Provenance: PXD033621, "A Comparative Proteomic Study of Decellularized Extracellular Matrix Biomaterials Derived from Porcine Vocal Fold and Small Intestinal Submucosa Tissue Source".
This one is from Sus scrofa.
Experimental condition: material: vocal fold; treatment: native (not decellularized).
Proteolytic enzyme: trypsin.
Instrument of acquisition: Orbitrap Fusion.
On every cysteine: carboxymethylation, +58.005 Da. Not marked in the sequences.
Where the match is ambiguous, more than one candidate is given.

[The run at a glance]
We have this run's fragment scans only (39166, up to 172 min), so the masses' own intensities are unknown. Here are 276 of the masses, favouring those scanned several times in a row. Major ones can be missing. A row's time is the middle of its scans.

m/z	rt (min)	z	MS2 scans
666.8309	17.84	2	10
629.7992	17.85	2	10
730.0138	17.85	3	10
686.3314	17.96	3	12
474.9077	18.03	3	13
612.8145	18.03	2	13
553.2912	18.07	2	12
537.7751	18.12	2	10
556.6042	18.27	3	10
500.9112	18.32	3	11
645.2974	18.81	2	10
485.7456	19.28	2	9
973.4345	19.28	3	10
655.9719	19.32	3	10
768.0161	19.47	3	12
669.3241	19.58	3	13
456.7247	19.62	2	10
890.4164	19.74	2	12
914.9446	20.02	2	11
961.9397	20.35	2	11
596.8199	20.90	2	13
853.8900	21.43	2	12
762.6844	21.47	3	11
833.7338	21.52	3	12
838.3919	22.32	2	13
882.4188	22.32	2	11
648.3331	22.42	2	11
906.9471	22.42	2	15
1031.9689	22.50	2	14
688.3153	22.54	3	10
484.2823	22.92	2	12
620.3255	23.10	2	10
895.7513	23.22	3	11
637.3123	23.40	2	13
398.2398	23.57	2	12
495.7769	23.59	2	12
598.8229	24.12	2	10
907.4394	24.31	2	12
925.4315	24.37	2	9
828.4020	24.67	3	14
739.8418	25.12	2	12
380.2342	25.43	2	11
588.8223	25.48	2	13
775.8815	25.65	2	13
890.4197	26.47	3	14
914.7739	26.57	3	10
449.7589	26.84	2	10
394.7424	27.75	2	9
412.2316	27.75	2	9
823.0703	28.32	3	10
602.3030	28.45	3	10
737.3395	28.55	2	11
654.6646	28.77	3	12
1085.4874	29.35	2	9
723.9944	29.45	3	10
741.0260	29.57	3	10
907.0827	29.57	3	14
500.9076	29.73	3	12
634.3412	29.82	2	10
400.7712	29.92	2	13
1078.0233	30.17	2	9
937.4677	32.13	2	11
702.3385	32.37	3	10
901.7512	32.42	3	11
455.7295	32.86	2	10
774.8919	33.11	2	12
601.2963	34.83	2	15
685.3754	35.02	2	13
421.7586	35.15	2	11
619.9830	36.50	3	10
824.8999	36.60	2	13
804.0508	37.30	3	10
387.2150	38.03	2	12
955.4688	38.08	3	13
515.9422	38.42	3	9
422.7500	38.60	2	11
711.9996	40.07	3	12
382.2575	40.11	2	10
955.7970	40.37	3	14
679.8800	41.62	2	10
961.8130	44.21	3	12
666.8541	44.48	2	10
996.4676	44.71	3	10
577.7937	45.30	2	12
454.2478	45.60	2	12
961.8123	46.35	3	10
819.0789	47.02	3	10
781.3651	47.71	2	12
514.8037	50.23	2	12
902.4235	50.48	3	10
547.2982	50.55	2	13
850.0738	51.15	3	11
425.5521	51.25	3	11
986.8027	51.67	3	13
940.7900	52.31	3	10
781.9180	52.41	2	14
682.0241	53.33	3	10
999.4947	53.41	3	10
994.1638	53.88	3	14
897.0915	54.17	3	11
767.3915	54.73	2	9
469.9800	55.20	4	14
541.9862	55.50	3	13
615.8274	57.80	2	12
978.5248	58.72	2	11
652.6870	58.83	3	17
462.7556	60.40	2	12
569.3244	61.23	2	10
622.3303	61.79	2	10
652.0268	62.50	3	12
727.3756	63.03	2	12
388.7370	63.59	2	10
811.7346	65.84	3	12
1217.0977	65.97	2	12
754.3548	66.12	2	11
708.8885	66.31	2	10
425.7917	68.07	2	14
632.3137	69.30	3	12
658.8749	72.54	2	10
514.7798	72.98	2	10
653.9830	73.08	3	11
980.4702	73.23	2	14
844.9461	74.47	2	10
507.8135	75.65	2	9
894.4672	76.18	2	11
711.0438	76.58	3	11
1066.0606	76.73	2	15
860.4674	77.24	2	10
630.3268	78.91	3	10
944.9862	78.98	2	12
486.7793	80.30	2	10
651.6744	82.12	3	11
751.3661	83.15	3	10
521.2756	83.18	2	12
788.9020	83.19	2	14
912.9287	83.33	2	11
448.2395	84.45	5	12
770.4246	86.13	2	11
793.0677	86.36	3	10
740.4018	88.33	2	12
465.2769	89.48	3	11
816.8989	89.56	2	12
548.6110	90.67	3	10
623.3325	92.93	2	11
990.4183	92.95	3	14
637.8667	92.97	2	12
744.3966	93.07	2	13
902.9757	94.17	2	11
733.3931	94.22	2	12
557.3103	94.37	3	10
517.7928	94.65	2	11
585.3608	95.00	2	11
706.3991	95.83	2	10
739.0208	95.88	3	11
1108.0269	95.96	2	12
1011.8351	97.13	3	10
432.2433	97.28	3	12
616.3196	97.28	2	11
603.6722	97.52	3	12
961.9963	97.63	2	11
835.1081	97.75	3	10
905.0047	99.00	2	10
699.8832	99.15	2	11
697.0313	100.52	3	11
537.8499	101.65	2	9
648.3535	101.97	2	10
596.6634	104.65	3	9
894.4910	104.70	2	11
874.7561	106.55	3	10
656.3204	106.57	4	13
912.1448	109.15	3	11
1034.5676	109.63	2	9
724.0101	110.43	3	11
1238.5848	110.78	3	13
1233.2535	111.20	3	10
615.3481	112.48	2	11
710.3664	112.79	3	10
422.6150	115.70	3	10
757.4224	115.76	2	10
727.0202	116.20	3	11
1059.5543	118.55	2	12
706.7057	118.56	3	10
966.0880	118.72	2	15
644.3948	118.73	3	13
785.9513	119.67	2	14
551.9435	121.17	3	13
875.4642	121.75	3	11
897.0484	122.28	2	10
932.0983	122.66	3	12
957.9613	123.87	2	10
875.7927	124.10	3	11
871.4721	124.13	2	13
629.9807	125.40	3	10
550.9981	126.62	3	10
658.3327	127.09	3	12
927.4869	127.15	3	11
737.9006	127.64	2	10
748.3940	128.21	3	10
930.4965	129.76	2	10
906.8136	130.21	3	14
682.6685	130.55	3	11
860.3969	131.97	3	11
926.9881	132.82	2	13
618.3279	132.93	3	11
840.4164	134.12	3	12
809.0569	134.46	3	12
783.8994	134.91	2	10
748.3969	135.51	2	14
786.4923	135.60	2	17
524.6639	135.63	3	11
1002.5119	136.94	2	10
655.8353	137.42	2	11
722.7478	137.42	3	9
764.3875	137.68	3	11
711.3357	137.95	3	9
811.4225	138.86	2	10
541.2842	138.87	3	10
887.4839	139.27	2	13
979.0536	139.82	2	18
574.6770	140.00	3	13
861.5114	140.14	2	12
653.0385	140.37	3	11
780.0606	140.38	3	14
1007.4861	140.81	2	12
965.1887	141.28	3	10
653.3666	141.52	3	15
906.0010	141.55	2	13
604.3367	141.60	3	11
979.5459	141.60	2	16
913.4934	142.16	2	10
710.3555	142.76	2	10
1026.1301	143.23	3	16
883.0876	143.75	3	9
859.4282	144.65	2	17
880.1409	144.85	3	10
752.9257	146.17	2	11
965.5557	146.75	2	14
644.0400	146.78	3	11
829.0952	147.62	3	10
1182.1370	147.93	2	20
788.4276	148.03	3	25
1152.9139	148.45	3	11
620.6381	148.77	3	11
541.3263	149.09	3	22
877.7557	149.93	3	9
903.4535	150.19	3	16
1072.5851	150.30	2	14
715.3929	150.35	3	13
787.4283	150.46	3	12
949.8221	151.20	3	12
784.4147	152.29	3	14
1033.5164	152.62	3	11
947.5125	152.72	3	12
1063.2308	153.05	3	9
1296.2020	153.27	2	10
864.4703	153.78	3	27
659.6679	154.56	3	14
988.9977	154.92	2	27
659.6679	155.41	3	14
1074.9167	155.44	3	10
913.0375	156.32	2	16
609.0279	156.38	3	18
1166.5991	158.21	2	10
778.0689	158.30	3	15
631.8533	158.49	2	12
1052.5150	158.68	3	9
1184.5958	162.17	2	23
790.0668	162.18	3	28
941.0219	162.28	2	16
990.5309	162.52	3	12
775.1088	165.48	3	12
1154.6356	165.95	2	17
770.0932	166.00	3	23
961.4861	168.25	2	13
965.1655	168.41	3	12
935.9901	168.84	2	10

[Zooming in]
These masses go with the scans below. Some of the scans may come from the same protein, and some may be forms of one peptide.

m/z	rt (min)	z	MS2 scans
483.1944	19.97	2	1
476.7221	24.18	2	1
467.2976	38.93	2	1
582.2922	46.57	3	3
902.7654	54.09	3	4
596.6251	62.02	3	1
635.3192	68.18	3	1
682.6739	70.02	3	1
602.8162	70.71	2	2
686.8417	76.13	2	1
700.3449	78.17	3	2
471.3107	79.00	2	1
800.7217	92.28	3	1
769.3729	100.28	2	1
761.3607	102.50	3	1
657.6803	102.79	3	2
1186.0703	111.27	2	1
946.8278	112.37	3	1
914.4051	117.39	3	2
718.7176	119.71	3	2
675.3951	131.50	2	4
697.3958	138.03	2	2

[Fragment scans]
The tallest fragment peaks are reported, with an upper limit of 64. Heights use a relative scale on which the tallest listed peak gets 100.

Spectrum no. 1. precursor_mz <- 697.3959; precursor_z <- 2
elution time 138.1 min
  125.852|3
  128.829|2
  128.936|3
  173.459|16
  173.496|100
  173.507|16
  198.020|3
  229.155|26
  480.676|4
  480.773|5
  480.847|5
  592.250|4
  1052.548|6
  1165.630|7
Peak identities:
m/z 229.16: y2
m/z 1052.55: b9
m/z 1165.63: b10
Hits:
1. QHLEGILNFLPL (confidence 0.60)

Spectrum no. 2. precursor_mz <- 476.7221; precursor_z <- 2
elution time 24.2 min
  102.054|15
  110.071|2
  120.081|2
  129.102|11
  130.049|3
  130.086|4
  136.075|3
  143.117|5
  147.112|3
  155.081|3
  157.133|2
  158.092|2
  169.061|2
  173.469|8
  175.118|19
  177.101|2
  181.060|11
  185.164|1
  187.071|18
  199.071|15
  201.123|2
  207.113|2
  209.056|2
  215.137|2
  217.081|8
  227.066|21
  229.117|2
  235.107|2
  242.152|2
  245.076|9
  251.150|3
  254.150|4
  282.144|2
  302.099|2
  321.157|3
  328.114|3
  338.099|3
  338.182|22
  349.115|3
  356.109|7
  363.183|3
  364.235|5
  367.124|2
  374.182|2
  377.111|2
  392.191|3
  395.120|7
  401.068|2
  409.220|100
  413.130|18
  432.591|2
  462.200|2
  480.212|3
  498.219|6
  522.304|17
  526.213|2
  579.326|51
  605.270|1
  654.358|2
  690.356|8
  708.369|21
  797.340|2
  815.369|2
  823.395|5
Peak identities:
m/z 175.12: y1
m/z 338.18: y2
m/z 409.22: y3
m/z 522.30: y4
m/z 579.33: y5
m/z 708.37: y6
m/z 823.40: y7
m/z 245.08: b2
m/z 158.09: y1-NH3
m/z 321.16: y2-NH3
m/z 392.19: y3-NH3
m/z 690.36: y6-H2O
m/z 227.07: b2-H2O
m/z 356.11: b3-H2O
m/z 413.13: b4-H2O
m/z 526.21: b5-H2O
m/z 102.05: a1
m/z 217.08: a2
m/z 169.06: internal EG-H2O
m/z 187.07: internal EG
m/z 207.11: internal AY-CO
m/z 235.11: internal AY
m/z 242.15: internal GIA
m/z 302.10: internal DEG
m/z 136.08: Y immonium
Hits:
1. EDEGIAYR (confidence 0.99)

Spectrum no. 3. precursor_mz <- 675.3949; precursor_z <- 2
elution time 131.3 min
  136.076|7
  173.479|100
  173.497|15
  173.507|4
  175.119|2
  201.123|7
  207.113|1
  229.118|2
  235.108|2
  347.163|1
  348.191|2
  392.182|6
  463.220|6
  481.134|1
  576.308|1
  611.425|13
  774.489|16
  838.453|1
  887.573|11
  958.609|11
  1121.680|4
Peak identities:
m/z 175.12: y1
m/z 611.43: y5
m/z 774.49: y6
m/z 887.57: y7
m/z 958.61: y8
m/z 1121.68: y9
m/z 229.12: b2
m/z 392.18: b3
m/z 463.22: b4
m/z 576.31: b5
m/z 201.12: a2
m/z 207.11: internal YA-CO
m/z 235.11: internal YA
m/z 348.19: internal LYA
m/z 136.08: Y immonium
Hits:
1. DLYALYPLLIR (confidence 0.99)

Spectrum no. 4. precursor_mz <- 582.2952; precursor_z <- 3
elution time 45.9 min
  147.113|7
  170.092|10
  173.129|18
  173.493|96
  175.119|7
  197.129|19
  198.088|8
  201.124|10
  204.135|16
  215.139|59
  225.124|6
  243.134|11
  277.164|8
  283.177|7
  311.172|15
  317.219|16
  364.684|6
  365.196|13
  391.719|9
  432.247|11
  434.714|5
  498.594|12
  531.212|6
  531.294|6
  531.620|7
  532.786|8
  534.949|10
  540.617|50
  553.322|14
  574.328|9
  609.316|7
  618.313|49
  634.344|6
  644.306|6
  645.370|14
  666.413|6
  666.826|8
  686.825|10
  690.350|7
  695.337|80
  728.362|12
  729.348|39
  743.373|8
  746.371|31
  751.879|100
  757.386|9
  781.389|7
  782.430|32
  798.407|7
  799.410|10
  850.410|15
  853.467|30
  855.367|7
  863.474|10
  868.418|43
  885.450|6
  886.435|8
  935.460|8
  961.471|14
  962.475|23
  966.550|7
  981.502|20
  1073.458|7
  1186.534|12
Peak identities:
m/z 147.11: y1
m/z 204.14: y2
m/z 317.22: y3
m/z 432.25: y4
m/z 618.31: y6
m/z 746.37: y7
m/z 609.32: y11++
m/z 666.83: y12++
m/z 695.34: y13++
m/z 751.88: y14++
m/z 243.13: b2
m/z 886.44: b8
m/z 728.36: y7-H2O
m/z 729.35: y7-NH3
m/z 364.68: y7-H2O++
m/z 686.83: y13-NH3++
m/z 743.37: y14-NH3++
m/z 225.12: b2-H2O
m/z 781.39: b7-H2O
m/z 868.42: b8-H2O
m/z 434.71: b8-H2O++
m/z 981.50: b9-H2O
m/z 215.14: a2
m/z 173.13: internal SI-CO
m/z 201.12: internal SI
Hits:
1. EILGDRDSIQGEDLGK (confidence 0.99)

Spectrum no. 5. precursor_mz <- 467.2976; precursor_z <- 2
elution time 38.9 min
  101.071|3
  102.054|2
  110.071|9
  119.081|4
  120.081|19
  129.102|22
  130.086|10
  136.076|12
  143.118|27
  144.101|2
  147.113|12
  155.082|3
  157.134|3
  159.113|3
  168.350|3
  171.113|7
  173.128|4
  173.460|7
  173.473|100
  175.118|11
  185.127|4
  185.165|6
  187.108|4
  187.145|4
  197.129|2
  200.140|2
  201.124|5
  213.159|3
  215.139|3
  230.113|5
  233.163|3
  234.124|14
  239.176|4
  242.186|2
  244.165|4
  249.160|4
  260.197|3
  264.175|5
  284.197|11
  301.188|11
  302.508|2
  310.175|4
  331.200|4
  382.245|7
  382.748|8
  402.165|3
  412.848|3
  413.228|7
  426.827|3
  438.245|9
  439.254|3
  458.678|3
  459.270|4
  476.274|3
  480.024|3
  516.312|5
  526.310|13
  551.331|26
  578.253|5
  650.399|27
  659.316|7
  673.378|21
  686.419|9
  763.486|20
Peak identities:
m/z 147.11: y1
m/z 244.17: y2
m/z 301.19: y3
m/z 438.25: y4
m/z 551.33: y5
m/z 650.40: y6
m/z 763.49: y7
m/z 382.25: y7++
m/z 171.11: b2
m/z 284.20: b3
m/z 129.10: y1-H2O
m/z 130.09: y1-NH3
m/z 143.12: a2
m/z 110.07: H immonium
Hits:
1. GLLVLHGPK (confidence 0.99)

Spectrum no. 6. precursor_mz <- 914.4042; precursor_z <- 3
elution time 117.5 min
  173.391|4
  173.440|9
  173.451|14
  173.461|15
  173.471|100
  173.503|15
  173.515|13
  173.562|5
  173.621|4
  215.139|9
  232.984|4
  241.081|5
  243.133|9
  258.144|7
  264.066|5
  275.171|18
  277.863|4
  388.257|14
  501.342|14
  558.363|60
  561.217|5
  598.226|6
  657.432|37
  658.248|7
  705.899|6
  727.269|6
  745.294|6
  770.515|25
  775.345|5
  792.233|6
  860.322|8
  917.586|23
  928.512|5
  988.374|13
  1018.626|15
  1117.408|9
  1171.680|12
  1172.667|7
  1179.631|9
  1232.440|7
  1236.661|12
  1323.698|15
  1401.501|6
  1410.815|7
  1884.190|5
Peak identities:
m/z 275.17: y2
m/z 388.26: y3
m/z 501.34: y4
m/z 558.36: y5
m/z 657.43: y6
m/z 770.52: y7
m/z 917.59: y8
m/z 1018.63: y9
m/z 1179.63: y10
m/z 1236.66: y11
m/z 1323.70: y12
m/z 243.13: b2
m/z 745.29: b6
m/z 860.32: b7
m/z 988.37: b8
m/z 1117.41: b9
m/z 1232.44: b10
m/z 258.14: y2-NH3
m/z 598.23: b5-H2O
m/z 727.27: b6-H2O
m/z 1401.50: b12-NH3
m/z 215.14: a2
Hits:
1. LEEEDEDQEDGESGCTFLVGLIQK (confidence 0.99)

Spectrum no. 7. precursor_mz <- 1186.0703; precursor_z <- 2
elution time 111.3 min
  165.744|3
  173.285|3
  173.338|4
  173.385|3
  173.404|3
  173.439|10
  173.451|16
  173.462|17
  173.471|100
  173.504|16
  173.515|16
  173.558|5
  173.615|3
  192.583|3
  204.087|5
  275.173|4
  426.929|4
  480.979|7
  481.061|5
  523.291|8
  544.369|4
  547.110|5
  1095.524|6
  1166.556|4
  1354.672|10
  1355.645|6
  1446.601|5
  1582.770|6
Peak identities:
m/z 275.17: y2
m/z 523.29: y4
m/z 1095.52: y10
m/z 1166.56: y11
m/z 1354.67: y13
m/z 1582.77: y15
Hits:
1. GSLLGCSIDITSAADSEAVTFQK (confidence 0.90)

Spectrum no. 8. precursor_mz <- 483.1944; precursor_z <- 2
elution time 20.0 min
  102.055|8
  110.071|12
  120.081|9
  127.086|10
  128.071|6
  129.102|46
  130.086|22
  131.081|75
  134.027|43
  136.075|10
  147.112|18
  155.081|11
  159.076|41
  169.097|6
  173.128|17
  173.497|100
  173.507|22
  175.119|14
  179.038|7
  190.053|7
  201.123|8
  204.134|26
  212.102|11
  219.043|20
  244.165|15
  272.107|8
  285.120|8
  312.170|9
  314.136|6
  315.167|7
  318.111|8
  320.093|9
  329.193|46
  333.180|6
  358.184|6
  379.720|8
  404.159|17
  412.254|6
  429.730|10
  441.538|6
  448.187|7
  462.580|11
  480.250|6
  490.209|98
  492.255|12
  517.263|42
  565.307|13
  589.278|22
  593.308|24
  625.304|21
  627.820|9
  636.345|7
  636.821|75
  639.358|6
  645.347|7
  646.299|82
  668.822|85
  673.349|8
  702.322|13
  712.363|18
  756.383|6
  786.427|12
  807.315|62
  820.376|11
Peak identities:
m/z 175.12: y1
m/z 329.19: y3
m/z 490.21: y4
m/z 589.28: y5
m/z 646.30: y6
m/z 807.32: y7
m/z 404.16: y7++
m/z 159.08: b2
m/z 320.09: b3
m/z 312.17: y3-NH3
m/z 131.08: a2
m/z 318.11: internal CGV
Hits:
1. SACGVCPGR (confidence 0.99)
Probable co-eluting peptide: LSNRPAFM(ox)PSEGK [z=3] - y1 147.11, b2 201.12, y2 204.13, b3 315.17, y3 333.18, y5 517.26, b6 639.36, b7 786.43

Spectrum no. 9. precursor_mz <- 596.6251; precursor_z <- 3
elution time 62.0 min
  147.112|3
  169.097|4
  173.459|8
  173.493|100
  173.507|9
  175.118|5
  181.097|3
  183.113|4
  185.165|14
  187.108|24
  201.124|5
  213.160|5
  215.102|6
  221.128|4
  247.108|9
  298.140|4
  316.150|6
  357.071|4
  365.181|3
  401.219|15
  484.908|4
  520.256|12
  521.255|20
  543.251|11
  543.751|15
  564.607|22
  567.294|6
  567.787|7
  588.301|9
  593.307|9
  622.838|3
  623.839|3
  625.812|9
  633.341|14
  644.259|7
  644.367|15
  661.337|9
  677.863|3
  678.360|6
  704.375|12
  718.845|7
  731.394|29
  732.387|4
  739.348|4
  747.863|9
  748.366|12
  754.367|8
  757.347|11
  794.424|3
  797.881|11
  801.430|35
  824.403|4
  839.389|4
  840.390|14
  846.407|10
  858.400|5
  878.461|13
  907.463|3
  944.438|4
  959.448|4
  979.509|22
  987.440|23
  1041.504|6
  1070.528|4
Peak identities:
m/z 175.12: y1
m/z 520.26: y4
m/z 633.34: y5
m/z 704.38: y6
m/z 801.43: y7
m/z 401.22: y7++
m/z 644.26: b6
m/z 757.35: b7
m/z 858.40: b8
m/z 987.44: b9
m/z 739.35: b7-H2O
m/z 840.39: b8-H2O
m/z 625.81: b12-H2O++
m/z 959.45: a9
m/z 298.14: internal EPA
Hits:
1. AGDREDITEPAICALR (confidence 0.99)
Probable co-eluting peptide: DVTFSPASIEK [z=2] - y1 147.11, b2 215.10, b3 316.15, y6 644.37, y7 731.39, y8 878.46, y9 979.51

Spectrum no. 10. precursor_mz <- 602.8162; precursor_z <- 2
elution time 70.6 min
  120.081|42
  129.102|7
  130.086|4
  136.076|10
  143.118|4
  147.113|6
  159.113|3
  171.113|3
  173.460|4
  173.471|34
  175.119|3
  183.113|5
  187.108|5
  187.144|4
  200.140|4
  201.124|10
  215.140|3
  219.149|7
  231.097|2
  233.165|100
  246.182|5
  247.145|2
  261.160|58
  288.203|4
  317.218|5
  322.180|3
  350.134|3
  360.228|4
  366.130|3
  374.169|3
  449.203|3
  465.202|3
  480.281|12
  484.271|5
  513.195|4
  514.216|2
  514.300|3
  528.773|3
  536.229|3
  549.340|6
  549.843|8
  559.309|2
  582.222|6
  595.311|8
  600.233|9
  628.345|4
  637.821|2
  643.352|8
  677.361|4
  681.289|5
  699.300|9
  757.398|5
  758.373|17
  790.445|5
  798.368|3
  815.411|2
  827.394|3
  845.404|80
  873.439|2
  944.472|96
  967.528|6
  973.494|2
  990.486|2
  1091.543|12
Peak identities:
m/z 147.11: y1
m/z 246.18: y2
m/z 317.22: y3
m/z 480.28: y4
m/z 595.31: y5
m/z 758.37: y6
m/z 845.40: y7
m/z 944.47: y8
m/z 1091.54: y9
m/z 261.16: b2
m/z 360.23: b3
m/z 129.10: y1-H2O
m/z 130.09: y1-NH3
m/z 827.39: y7-H2O
m/z 233.17: a2
m/z 143.12: internal AV-CO
m/z 159.11: internal VS-CO
m/z 171.11: internal AV
m/z 187.11: internal VS
m/z 219.15: internal FV-CO
m/z 247.15: internal FV
m/z 350.13: internal DYA
m/z 366.13: internal SYD
m/z 449.20: internal DYAV
m/z 513.20: internal YDYA
m/z 120.08: F immonium
m/z 136.08: Y immonium
Hits:
1. LFVSYDYAVK (confidence 0.99)

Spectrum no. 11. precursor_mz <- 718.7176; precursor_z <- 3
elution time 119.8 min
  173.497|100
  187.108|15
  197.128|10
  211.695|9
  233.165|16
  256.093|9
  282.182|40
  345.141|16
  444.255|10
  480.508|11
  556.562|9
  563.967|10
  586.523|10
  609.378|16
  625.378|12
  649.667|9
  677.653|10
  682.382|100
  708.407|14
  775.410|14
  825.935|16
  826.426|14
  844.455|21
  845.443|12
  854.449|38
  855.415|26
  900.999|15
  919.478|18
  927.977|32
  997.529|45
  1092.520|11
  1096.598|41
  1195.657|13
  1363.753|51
Peak identities:
m/z 609.38: y5
m/z 997.53: y8
m/z 1096.60: y9
m/z 1195.66: y10
m/z 1363.75: y12
m/z 682.38: y12++
m/z 775.41: y14++
m/z 825.94: y15++
m/z 854.45: y16++
m/z 927.98: y17++
m/z 187.11: b2
m/z 845.44: y16-H2O++
m/z 919.48: y17-NH3++
m/z 282.18: b3-H2O
m/z 345.14: internal GTDA
Hits:
1. VSLFGTDAPAVVNCLHILAR (confidence 0.99)

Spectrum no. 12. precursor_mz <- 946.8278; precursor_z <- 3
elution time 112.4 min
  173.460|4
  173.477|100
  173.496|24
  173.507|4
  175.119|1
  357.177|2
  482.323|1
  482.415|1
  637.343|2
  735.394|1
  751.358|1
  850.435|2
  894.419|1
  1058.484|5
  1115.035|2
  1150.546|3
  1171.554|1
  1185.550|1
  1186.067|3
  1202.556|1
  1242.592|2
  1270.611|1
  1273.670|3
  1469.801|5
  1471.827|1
Peak identities:
m/z 175.12: y1
m/z 751.36: y7
m/z 850.44: y8
m/z 1273.67: y12
m/z 637.34: y12++
m/z 1469.80: y14
m/z 735.39: y14++
m/z 1171.55: b11
m/z 1270.61: b12
Hits:
1. LSDALAVEDEQVVPVPLNVVESSSSVR (confidence 0.90)

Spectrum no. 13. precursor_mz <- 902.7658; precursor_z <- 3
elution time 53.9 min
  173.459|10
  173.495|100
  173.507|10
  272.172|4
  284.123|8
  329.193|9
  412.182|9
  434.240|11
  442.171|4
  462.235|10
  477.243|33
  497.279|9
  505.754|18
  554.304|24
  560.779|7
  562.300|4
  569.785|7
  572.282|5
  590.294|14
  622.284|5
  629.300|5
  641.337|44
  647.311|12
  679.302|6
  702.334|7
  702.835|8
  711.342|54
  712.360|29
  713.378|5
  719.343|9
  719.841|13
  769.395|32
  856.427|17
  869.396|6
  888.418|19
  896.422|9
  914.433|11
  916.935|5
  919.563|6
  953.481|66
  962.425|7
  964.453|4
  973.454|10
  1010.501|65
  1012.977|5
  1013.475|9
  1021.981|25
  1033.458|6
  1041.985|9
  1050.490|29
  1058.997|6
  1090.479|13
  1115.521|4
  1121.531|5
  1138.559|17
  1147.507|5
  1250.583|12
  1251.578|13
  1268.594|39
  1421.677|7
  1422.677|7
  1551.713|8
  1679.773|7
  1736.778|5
Peak identities: none
Hits: no peptide assigned

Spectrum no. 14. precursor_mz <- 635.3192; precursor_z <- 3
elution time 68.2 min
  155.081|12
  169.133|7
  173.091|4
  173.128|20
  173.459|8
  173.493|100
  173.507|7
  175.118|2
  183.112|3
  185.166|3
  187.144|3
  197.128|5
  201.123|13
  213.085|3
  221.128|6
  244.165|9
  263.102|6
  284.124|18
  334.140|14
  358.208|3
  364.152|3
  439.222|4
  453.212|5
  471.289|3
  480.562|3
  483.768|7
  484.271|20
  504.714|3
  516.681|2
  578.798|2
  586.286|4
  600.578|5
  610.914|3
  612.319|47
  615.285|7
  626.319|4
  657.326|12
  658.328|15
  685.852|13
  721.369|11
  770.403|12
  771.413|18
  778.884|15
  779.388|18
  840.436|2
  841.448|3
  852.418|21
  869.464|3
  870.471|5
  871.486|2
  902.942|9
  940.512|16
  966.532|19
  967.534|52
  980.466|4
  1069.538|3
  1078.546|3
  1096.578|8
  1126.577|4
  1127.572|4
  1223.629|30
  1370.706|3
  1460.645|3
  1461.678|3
Peak identities:
m/z 244.17: y2
m/z 358.21: y3
m/z 471.29: y4
m/z 940.51: y8
m/z 1126.58: y10
m/z 1223.63: y11
m/z 612.32: y11++
m/z 1370.71: y12
m/z 685.85: y12++
m/z 721.37: y13++
m/z 778.88: y14++
m/z 852.42: y15++
m/z 902.94: y16++
m/z 201.12: b2
m/z 183.11: b2-H2O
m/z 173.13: a2
m/z 284.12: internal PGE
m/z 334.14: internal FDA
m/z 364.15: internal TFD
m/z 779.39: y14++ M+1
m/z 1127.57: y10 M+1
Hits:
1. VTFDAFPGEPDKELNPK (confidence 0.99)
Probable co-eluting peptide: ATEPVIAFYEK [z=2] - b2 173.09, y3 439.22, y4 586.29, y5 657.33, y6 770.40, y8 966.53

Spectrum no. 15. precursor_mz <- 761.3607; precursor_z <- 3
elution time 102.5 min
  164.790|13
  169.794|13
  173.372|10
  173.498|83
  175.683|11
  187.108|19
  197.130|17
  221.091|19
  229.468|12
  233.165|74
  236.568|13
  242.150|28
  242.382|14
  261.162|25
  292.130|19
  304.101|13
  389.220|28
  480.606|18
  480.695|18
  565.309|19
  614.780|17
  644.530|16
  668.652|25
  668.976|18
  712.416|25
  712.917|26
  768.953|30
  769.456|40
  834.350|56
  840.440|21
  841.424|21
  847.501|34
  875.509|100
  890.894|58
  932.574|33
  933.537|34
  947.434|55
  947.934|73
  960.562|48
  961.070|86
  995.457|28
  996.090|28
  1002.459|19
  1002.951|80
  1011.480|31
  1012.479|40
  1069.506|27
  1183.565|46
Peak identities:
m/z 565.31: y4
m/z 840.44: y6
m/z 1069.51: y8
m/z 1183.57: y9
m/z 834.35: y13++
m/z 890.89: y14++
m/z 947.43: y15++
m/z 1011.48: y16++
m/z 261.16: b2
m/z 389.22: b3
m/z 1002.46: y16-H2O++
m/z 1002.95: y16-NH3++
m/z 233.17: a2
m/z 947.93: y15++ M+1
Hits:
1. FLQLLCEGHNNDFQNYLR (confidence 0.90)

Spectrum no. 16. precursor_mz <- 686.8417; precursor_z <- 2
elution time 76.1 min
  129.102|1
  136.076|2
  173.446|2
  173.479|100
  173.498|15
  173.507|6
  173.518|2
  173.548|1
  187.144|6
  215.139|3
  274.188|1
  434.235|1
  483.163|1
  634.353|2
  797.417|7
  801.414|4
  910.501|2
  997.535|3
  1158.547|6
Peak identities:
m/z 434.24: y4
m/z 634.35: y6
m/z 797.42: y7
m/z 910.50: y8
m/z 997.54: y9
m/z 1158.55: y10
m/z 215.14: b2
m/z 187.14: a2
m/z 136.08: Y immonium
Hits:
1. TLCSIYSLGTTR (confidence 0.99)

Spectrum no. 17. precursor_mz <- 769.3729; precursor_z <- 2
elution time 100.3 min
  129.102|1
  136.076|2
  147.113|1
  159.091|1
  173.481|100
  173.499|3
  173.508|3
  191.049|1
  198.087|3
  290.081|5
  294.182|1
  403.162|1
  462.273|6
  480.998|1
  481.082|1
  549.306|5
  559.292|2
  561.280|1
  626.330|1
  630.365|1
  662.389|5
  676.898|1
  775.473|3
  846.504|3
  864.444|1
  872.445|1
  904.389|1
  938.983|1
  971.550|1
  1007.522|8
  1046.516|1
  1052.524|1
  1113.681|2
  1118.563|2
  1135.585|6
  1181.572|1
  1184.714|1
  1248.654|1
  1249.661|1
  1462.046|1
Peak identities:
m/z 147.11: y1
m/z 294.18: y2
m/z 462.27: y4
m/z 549.31: y5
m/z 662.39: y6
m/z 775.47: y7
m/z 846.50: y8
m/z 1007.52: y9
m/z 1135.59: y10
m/z 1248.65: y11
m/z 290.08: b3
m/z 403.16: b4
m/z 129.10: y1-H2O
m/z 1118.56: y10-NH3
m/z 559.29: y10-H2O++
m/z 191.05: a2
m/z 1249.66: y11 M+1
Hits:
1. GCALQCAILSPAFK (confidence 0.99)

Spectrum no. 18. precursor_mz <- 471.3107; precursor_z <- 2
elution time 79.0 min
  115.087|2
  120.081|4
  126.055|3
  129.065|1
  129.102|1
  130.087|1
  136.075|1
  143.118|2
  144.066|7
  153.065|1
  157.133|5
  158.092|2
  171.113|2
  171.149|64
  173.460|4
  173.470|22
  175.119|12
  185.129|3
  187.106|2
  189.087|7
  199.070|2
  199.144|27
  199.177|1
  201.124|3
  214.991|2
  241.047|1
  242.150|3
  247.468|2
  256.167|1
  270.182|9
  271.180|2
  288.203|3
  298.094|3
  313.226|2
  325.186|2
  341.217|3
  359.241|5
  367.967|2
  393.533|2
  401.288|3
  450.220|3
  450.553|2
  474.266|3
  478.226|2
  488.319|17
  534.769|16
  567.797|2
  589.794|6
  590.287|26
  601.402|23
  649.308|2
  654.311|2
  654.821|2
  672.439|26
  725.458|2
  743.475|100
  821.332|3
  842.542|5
Peak identities:
m/z 175.12: y1
m/z 288.20: y2
m/z 401.29: y3
m/z 488.32: y4
m/z 601.40: y5
m/z 672.44: y6
m/z 743.48: y7
m/z 842.54: y8
m/z 199.14: b2
m/z 270.18: b3
m/z 341.22: b4
m/z 158.09: y1-NH3
m/z 271.18: y2-NH3
m/z 725.46: y7-H2O
m/z 171.15: a2
m/z 313.23: a4
m/z 143.12: internal VA-CO
m/z 157.13: internal AL-CO
m/z 171.11: internal VA
m/z 185.13: internal AL
m/z 201.12: internal LS
m/z 242.15: internal VAA
m/z 256.17: internal AAL
Hits:
1. VVAALSLLR (confidence 0.99)

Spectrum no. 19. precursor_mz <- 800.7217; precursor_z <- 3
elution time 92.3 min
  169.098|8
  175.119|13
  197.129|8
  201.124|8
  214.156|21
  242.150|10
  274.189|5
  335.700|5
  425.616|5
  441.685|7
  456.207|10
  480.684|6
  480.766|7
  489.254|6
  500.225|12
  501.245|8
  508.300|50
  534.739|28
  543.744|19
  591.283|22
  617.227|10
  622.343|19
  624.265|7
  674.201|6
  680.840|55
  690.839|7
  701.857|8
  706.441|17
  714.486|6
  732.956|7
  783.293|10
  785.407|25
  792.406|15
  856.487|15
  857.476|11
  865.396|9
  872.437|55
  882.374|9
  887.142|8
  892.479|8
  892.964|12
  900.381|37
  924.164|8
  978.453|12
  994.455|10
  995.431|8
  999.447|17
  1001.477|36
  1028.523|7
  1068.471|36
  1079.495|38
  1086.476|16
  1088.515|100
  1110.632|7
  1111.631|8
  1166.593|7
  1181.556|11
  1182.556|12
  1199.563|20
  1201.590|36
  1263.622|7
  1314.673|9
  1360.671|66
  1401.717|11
Peak identities:
m/z 175.12: y1
m/z 274.19: y2
m/z 508.30: y4
m/z 622.34: y5
m/z 785.41: y6
m/z 872.44: y7
m/z 1001.48: y8
m/z 501.25: y8++
m/z 1088.52: y9
m/z 1201.59: y10
m/z 1314.67: y11
m/z 1401.72: y12
m/z 892.48: y16++
m/z 456.21: b4
m/z 617.23: b5
m/z 900.38: b8
m/z 999.45: b9
m/z 1086.48: b10
m/z 1199.56: b11
m/z 783.29: b7-H2O
m/z 882.37: b8-H2O
m/z 1068.47: b10-H2O
m/z 1181.56: b11-H2O
m/z 201.12: internal SL
m/z 1182.56: b11-H2O M+1
Hits:
1. TPEQCPSVVSLLSESYNPHVR (confidence 0.95)

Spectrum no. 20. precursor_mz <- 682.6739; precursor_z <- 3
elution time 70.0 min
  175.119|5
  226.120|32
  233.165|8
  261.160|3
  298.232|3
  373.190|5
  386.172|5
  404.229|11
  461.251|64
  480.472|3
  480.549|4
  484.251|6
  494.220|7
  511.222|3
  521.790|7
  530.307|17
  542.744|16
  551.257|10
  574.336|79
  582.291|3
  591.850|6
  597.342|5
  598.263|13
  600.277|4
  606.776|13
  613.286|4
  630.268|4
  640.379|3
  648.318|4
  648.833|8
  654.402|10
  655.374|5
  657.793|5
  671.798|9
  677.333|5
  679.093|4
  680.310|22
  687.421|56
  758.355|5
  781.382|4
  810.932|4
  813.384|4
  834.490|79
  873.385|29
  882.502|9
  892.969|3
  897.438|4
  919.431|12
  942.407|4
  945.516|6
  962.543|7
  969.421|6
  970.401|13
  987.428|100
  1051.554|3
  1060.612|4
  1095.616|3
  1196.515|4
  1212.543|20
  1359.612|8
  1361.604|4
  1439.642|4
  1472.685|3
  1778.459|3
Peak identities:
m/z 175.12: y1
m/z 404.23: y4
m/z 461.25: y5
m/z 574.34: y6
m/z 687.42: y7
m/z 834.49: y8
m/z 962.54: y9
m/z 530.31: y10++
m/z 484.25: b4
m/z 597.34: b5
m/z 758.36: b6
m/z 873.39: b7
m/z 987.43: b8
m/z 494.22: b8++
m/z 542.74: b9++
m/z 1212.54: b10
m/z 606.78: b10++
m/z 1359.61: b11
m/z 680.31: b11++
m/z 1472.69: b12
m/z 945.52: y9-NH3
m/z 521.79: y10-NH3++
m/z 969.42: b8-H2O
m/z 970.40: b8-NH3
m/z 598.26: b10-NH3++
m/z 671.80: b11-NH3++
m/z 226.12: internal PQ
m/z 233.17: internal FI-CO
m/z 261.16: internal FI
m/z 373.19: internal PQF
Hits:
1. RPTEICDNPQFIIGGATR (confidence 0.99)

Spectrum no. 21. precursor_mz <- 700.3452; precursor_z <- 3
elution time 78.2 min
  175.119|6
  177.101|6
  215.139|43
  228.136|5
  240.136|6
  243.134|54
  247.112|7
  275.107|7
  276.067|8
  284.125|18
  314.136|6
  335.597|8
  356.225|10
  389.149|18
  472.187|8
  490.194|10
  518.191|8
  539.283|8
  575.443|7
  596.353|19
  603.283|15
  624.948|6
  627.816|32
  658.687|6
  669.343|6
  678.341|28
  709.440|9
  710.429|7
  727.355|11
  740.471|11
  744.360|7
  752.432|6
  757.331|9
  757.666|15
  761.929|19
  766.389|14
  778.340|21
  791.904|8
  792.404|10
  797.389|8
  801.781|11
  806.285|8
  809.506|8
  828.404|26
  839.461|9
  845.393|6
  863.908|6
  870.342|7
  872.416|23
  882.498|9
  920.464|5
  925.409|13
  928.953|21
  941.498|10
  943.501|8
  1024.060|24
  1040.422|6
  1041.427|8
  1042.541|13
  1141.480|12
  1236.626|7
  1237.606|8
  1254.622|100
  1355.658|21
Peak identities:
m/z 727.36: y6
m/z 828.40: y7
m/z 941.50: y8
m/z 1042.54: y9
m/z 1254.62: y11
m/z 627.82: y11++
m/z 1355.66: y12
m/z 678.34: y12++
m/z 791.90: y14++
m/z 872.42: y15++
m/z 928.95: y16++
m/z 243.13: b2
m/z 356.23: b3
m/z 744.36: b6
m/z 845.39: b7
m/z 1236.63: y11-H2O
m/z 1237.61: y11-NH3
m/z 669.34: y12-H2O++
m/z 863.91: y15-NH3++
m/z 215.14: a2
m/z 228.14: internal NL
m/z 247.11: internal IC-CO
m/z 275.11: internal IC
m/z 276.07: internal CN
m/z 314.14: internal TPD
m/z 389.15: internal ICN
m/z 490.19: internal CNLT
m/z 518.19: internal EICN
m/z 792.40: y14++ M+1
Hits:
1. LEICNLTPDTLTSDSYKK (confidence 0.99)

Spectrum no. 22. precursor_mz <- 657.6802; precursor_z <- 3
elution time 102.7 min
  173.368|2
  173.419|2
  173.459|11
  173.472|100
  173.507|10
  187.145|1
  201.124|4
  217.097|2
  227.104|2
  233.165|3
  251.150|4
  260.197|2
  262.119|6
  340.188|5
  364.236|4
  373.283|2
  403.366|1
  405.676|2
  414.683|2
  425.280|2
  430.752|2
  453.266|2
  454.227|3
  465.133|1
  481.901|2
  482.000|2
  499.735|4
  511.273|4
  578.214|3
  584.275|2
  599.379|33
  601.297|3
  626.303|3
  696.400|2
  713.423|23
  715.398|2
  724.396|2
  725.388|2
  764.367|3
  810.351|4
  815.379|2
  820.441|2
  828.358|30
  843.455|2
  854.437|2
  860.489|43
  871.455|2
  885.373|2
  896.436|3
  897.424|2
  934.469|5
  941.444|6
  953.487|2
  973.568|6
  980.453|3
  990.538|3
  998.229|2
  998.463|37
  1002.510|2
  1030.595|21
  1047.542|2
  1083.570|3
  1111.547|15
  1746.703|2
Peak identities:
m/z 260.20: y2
m/z 373.28: y3
m/z 187.15: y3++
m/z 599.38: y5
m/z 713.42: y6
m/z 860.49: y7
m/z 430.75: y7++
m/z 973.57: y8
m/z 1030.60: y9
m/z 251.15: b2
m/z 364.24: b3
m/z 511.27: b4
m/z 696.40: y6-NH3
m/z 843.46: y7-NH3
m/z 810.35: b7-NH3
m/z 405.68: b7-NH3++
m/z 980.45: b9-NH3
m/z 340.19: internal PEL
Hits:
1. IHLM(ox)NSDIGLFNPELLK as its M+1 isotope (confidence 0.90)

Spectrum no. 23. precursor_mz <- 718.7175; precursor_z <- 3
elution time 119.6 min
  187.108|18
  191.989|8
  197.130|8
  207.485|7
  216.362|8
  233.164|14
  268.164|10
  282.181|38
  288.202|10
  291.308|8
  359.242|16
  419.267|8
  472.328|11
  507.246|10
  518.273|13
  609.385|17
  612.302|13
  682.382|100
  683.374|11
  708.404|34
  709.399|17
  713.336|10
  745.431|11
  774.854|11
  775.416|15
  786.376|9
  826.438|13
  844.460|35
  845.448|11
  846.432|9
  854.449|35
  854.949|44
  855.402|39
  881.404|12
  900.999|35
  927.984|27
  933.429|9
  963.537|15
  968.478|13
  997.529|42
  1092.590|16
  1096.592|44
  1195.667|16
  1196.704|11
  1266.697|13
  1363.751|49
The same precursor as scan 11 and at about the same time. Recurring here: that scan's y8, y9, y10, y12, y12++, y14++, y16++ and y17++.
Peak identities:
m/z 359.24: y3
m/z 472.33: y4
m/z 609.39: y5
m/z 997.53: y8
m/z 1096.59: y9
m/z 1195.67: y10
m/z 1266.70: y11
m/z 1363.75: y12
m/z 682.38: y12++
m/z 775.42: y14++
m/z 854.45: y16++
m/z 927.98: y17++
m/z 187.11: b2
m/z 709.40: y13-NH3++
m/z 845.45: y16-H2O++
m/z 282.18: b3-H2O
m/z 854.95: y16++ M+1
Hits:
1. VSLFGTDAPAVVNCLHILAR (confidence 0.99)

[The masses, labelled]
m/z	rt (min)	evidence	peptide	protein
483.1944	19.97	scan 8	SACGVCPGR	RPL34
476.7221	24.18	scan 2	EDEGIAYR	PRDX2
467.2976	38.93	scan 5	GLLVLHGPK	Cytochrome P450 4B1 (A0A8D0SR92)
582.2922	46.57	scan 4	EILGDRDSIQGEDLGK	Cytochrome P450 4B1 (A0A8D0SR92)
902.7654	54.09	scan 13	unlabelled	-
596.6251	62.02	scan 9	AGDREDITEPAICALR	CTNNB1
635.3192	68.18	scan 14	VTFDAFPGEPDKELNPK	AIMP1
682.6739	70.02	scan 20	RPTEICDNPQFIIGGATR	Calpain-2 catalytic subunit (A0A8D1V4E1)
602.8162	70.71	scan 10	LFVSYDYAVK	Prenylcysteine oxidase 1 (A0A8D0SAL8)
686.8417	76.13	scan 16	TLCSIYSLGTTR	RYR1
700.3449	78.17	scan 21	LEICNLTPDTLTSDSYKK	Calpain-2 catalytic subunit (A0A8D1V4E1)
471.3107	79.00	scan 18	VVAALSLLR	Cytochrome P450 4B1 (A0A8D0SR92)
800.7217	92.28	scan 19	TPEQCPSVVSLLSESYNPHVR	PSMD1
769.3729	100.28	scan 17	GCALQCAILSPAFK	HSPA4
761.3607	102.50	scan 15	FLQLLCEGHNNDFQNYLR	RYR1
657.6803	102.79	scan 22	IHLM(ox)NSDIGLFNPELLK as its M+1 isotope	BPIFB1
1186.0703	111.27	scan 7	GSLLGCSIDITSAADSEAVTFQK	Calpain-2 catalytic subunit (A0A8D1V4E1)
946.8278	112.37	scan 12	LSDALAVEDEQVVPVPLNVVESSSSVR	KTN1
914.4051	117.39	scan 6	LEEEDEDQEDGESGCTFLVGLIQK	Calpain-2 catalytic subunit (A0A8D1V4E1)
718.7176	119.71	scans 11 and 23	VSLFGTDAPAVVNCLHILAR	RYR1
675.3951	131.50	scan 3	DLYALYPLLIR	RYR1
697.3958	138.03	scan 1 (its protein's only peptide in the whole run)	QHLEGILNFLPL (uncertain)	Complement C2 (A0A8D1LBH8), if the peptide is right (rests on one peptide)

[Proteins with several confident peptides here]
- Scans 3, 11, 15, 16 and 23: 4 peptides of Ryanodine receptor 1 (RYR1, P16960). These scans cover residues 3055-3074, 3169-3180, 3405-3415 and 3882-3899 of its 5035 residues.
- Scans 4, 5 and 18: 3 peptides of Cytochrome P450 4B1 (A0A8D0SR92). These scans cover residues 42-50, 264-279 and 382-390 of its 428 residues.
- Scans 6, 7, 20 and 21: 4 peptides of Calpain-2 catalytic subunit (A0A8D1V4E1). These scans cover residues 266-283, 424-446, 527-544 and 580-603 of its 889 residues.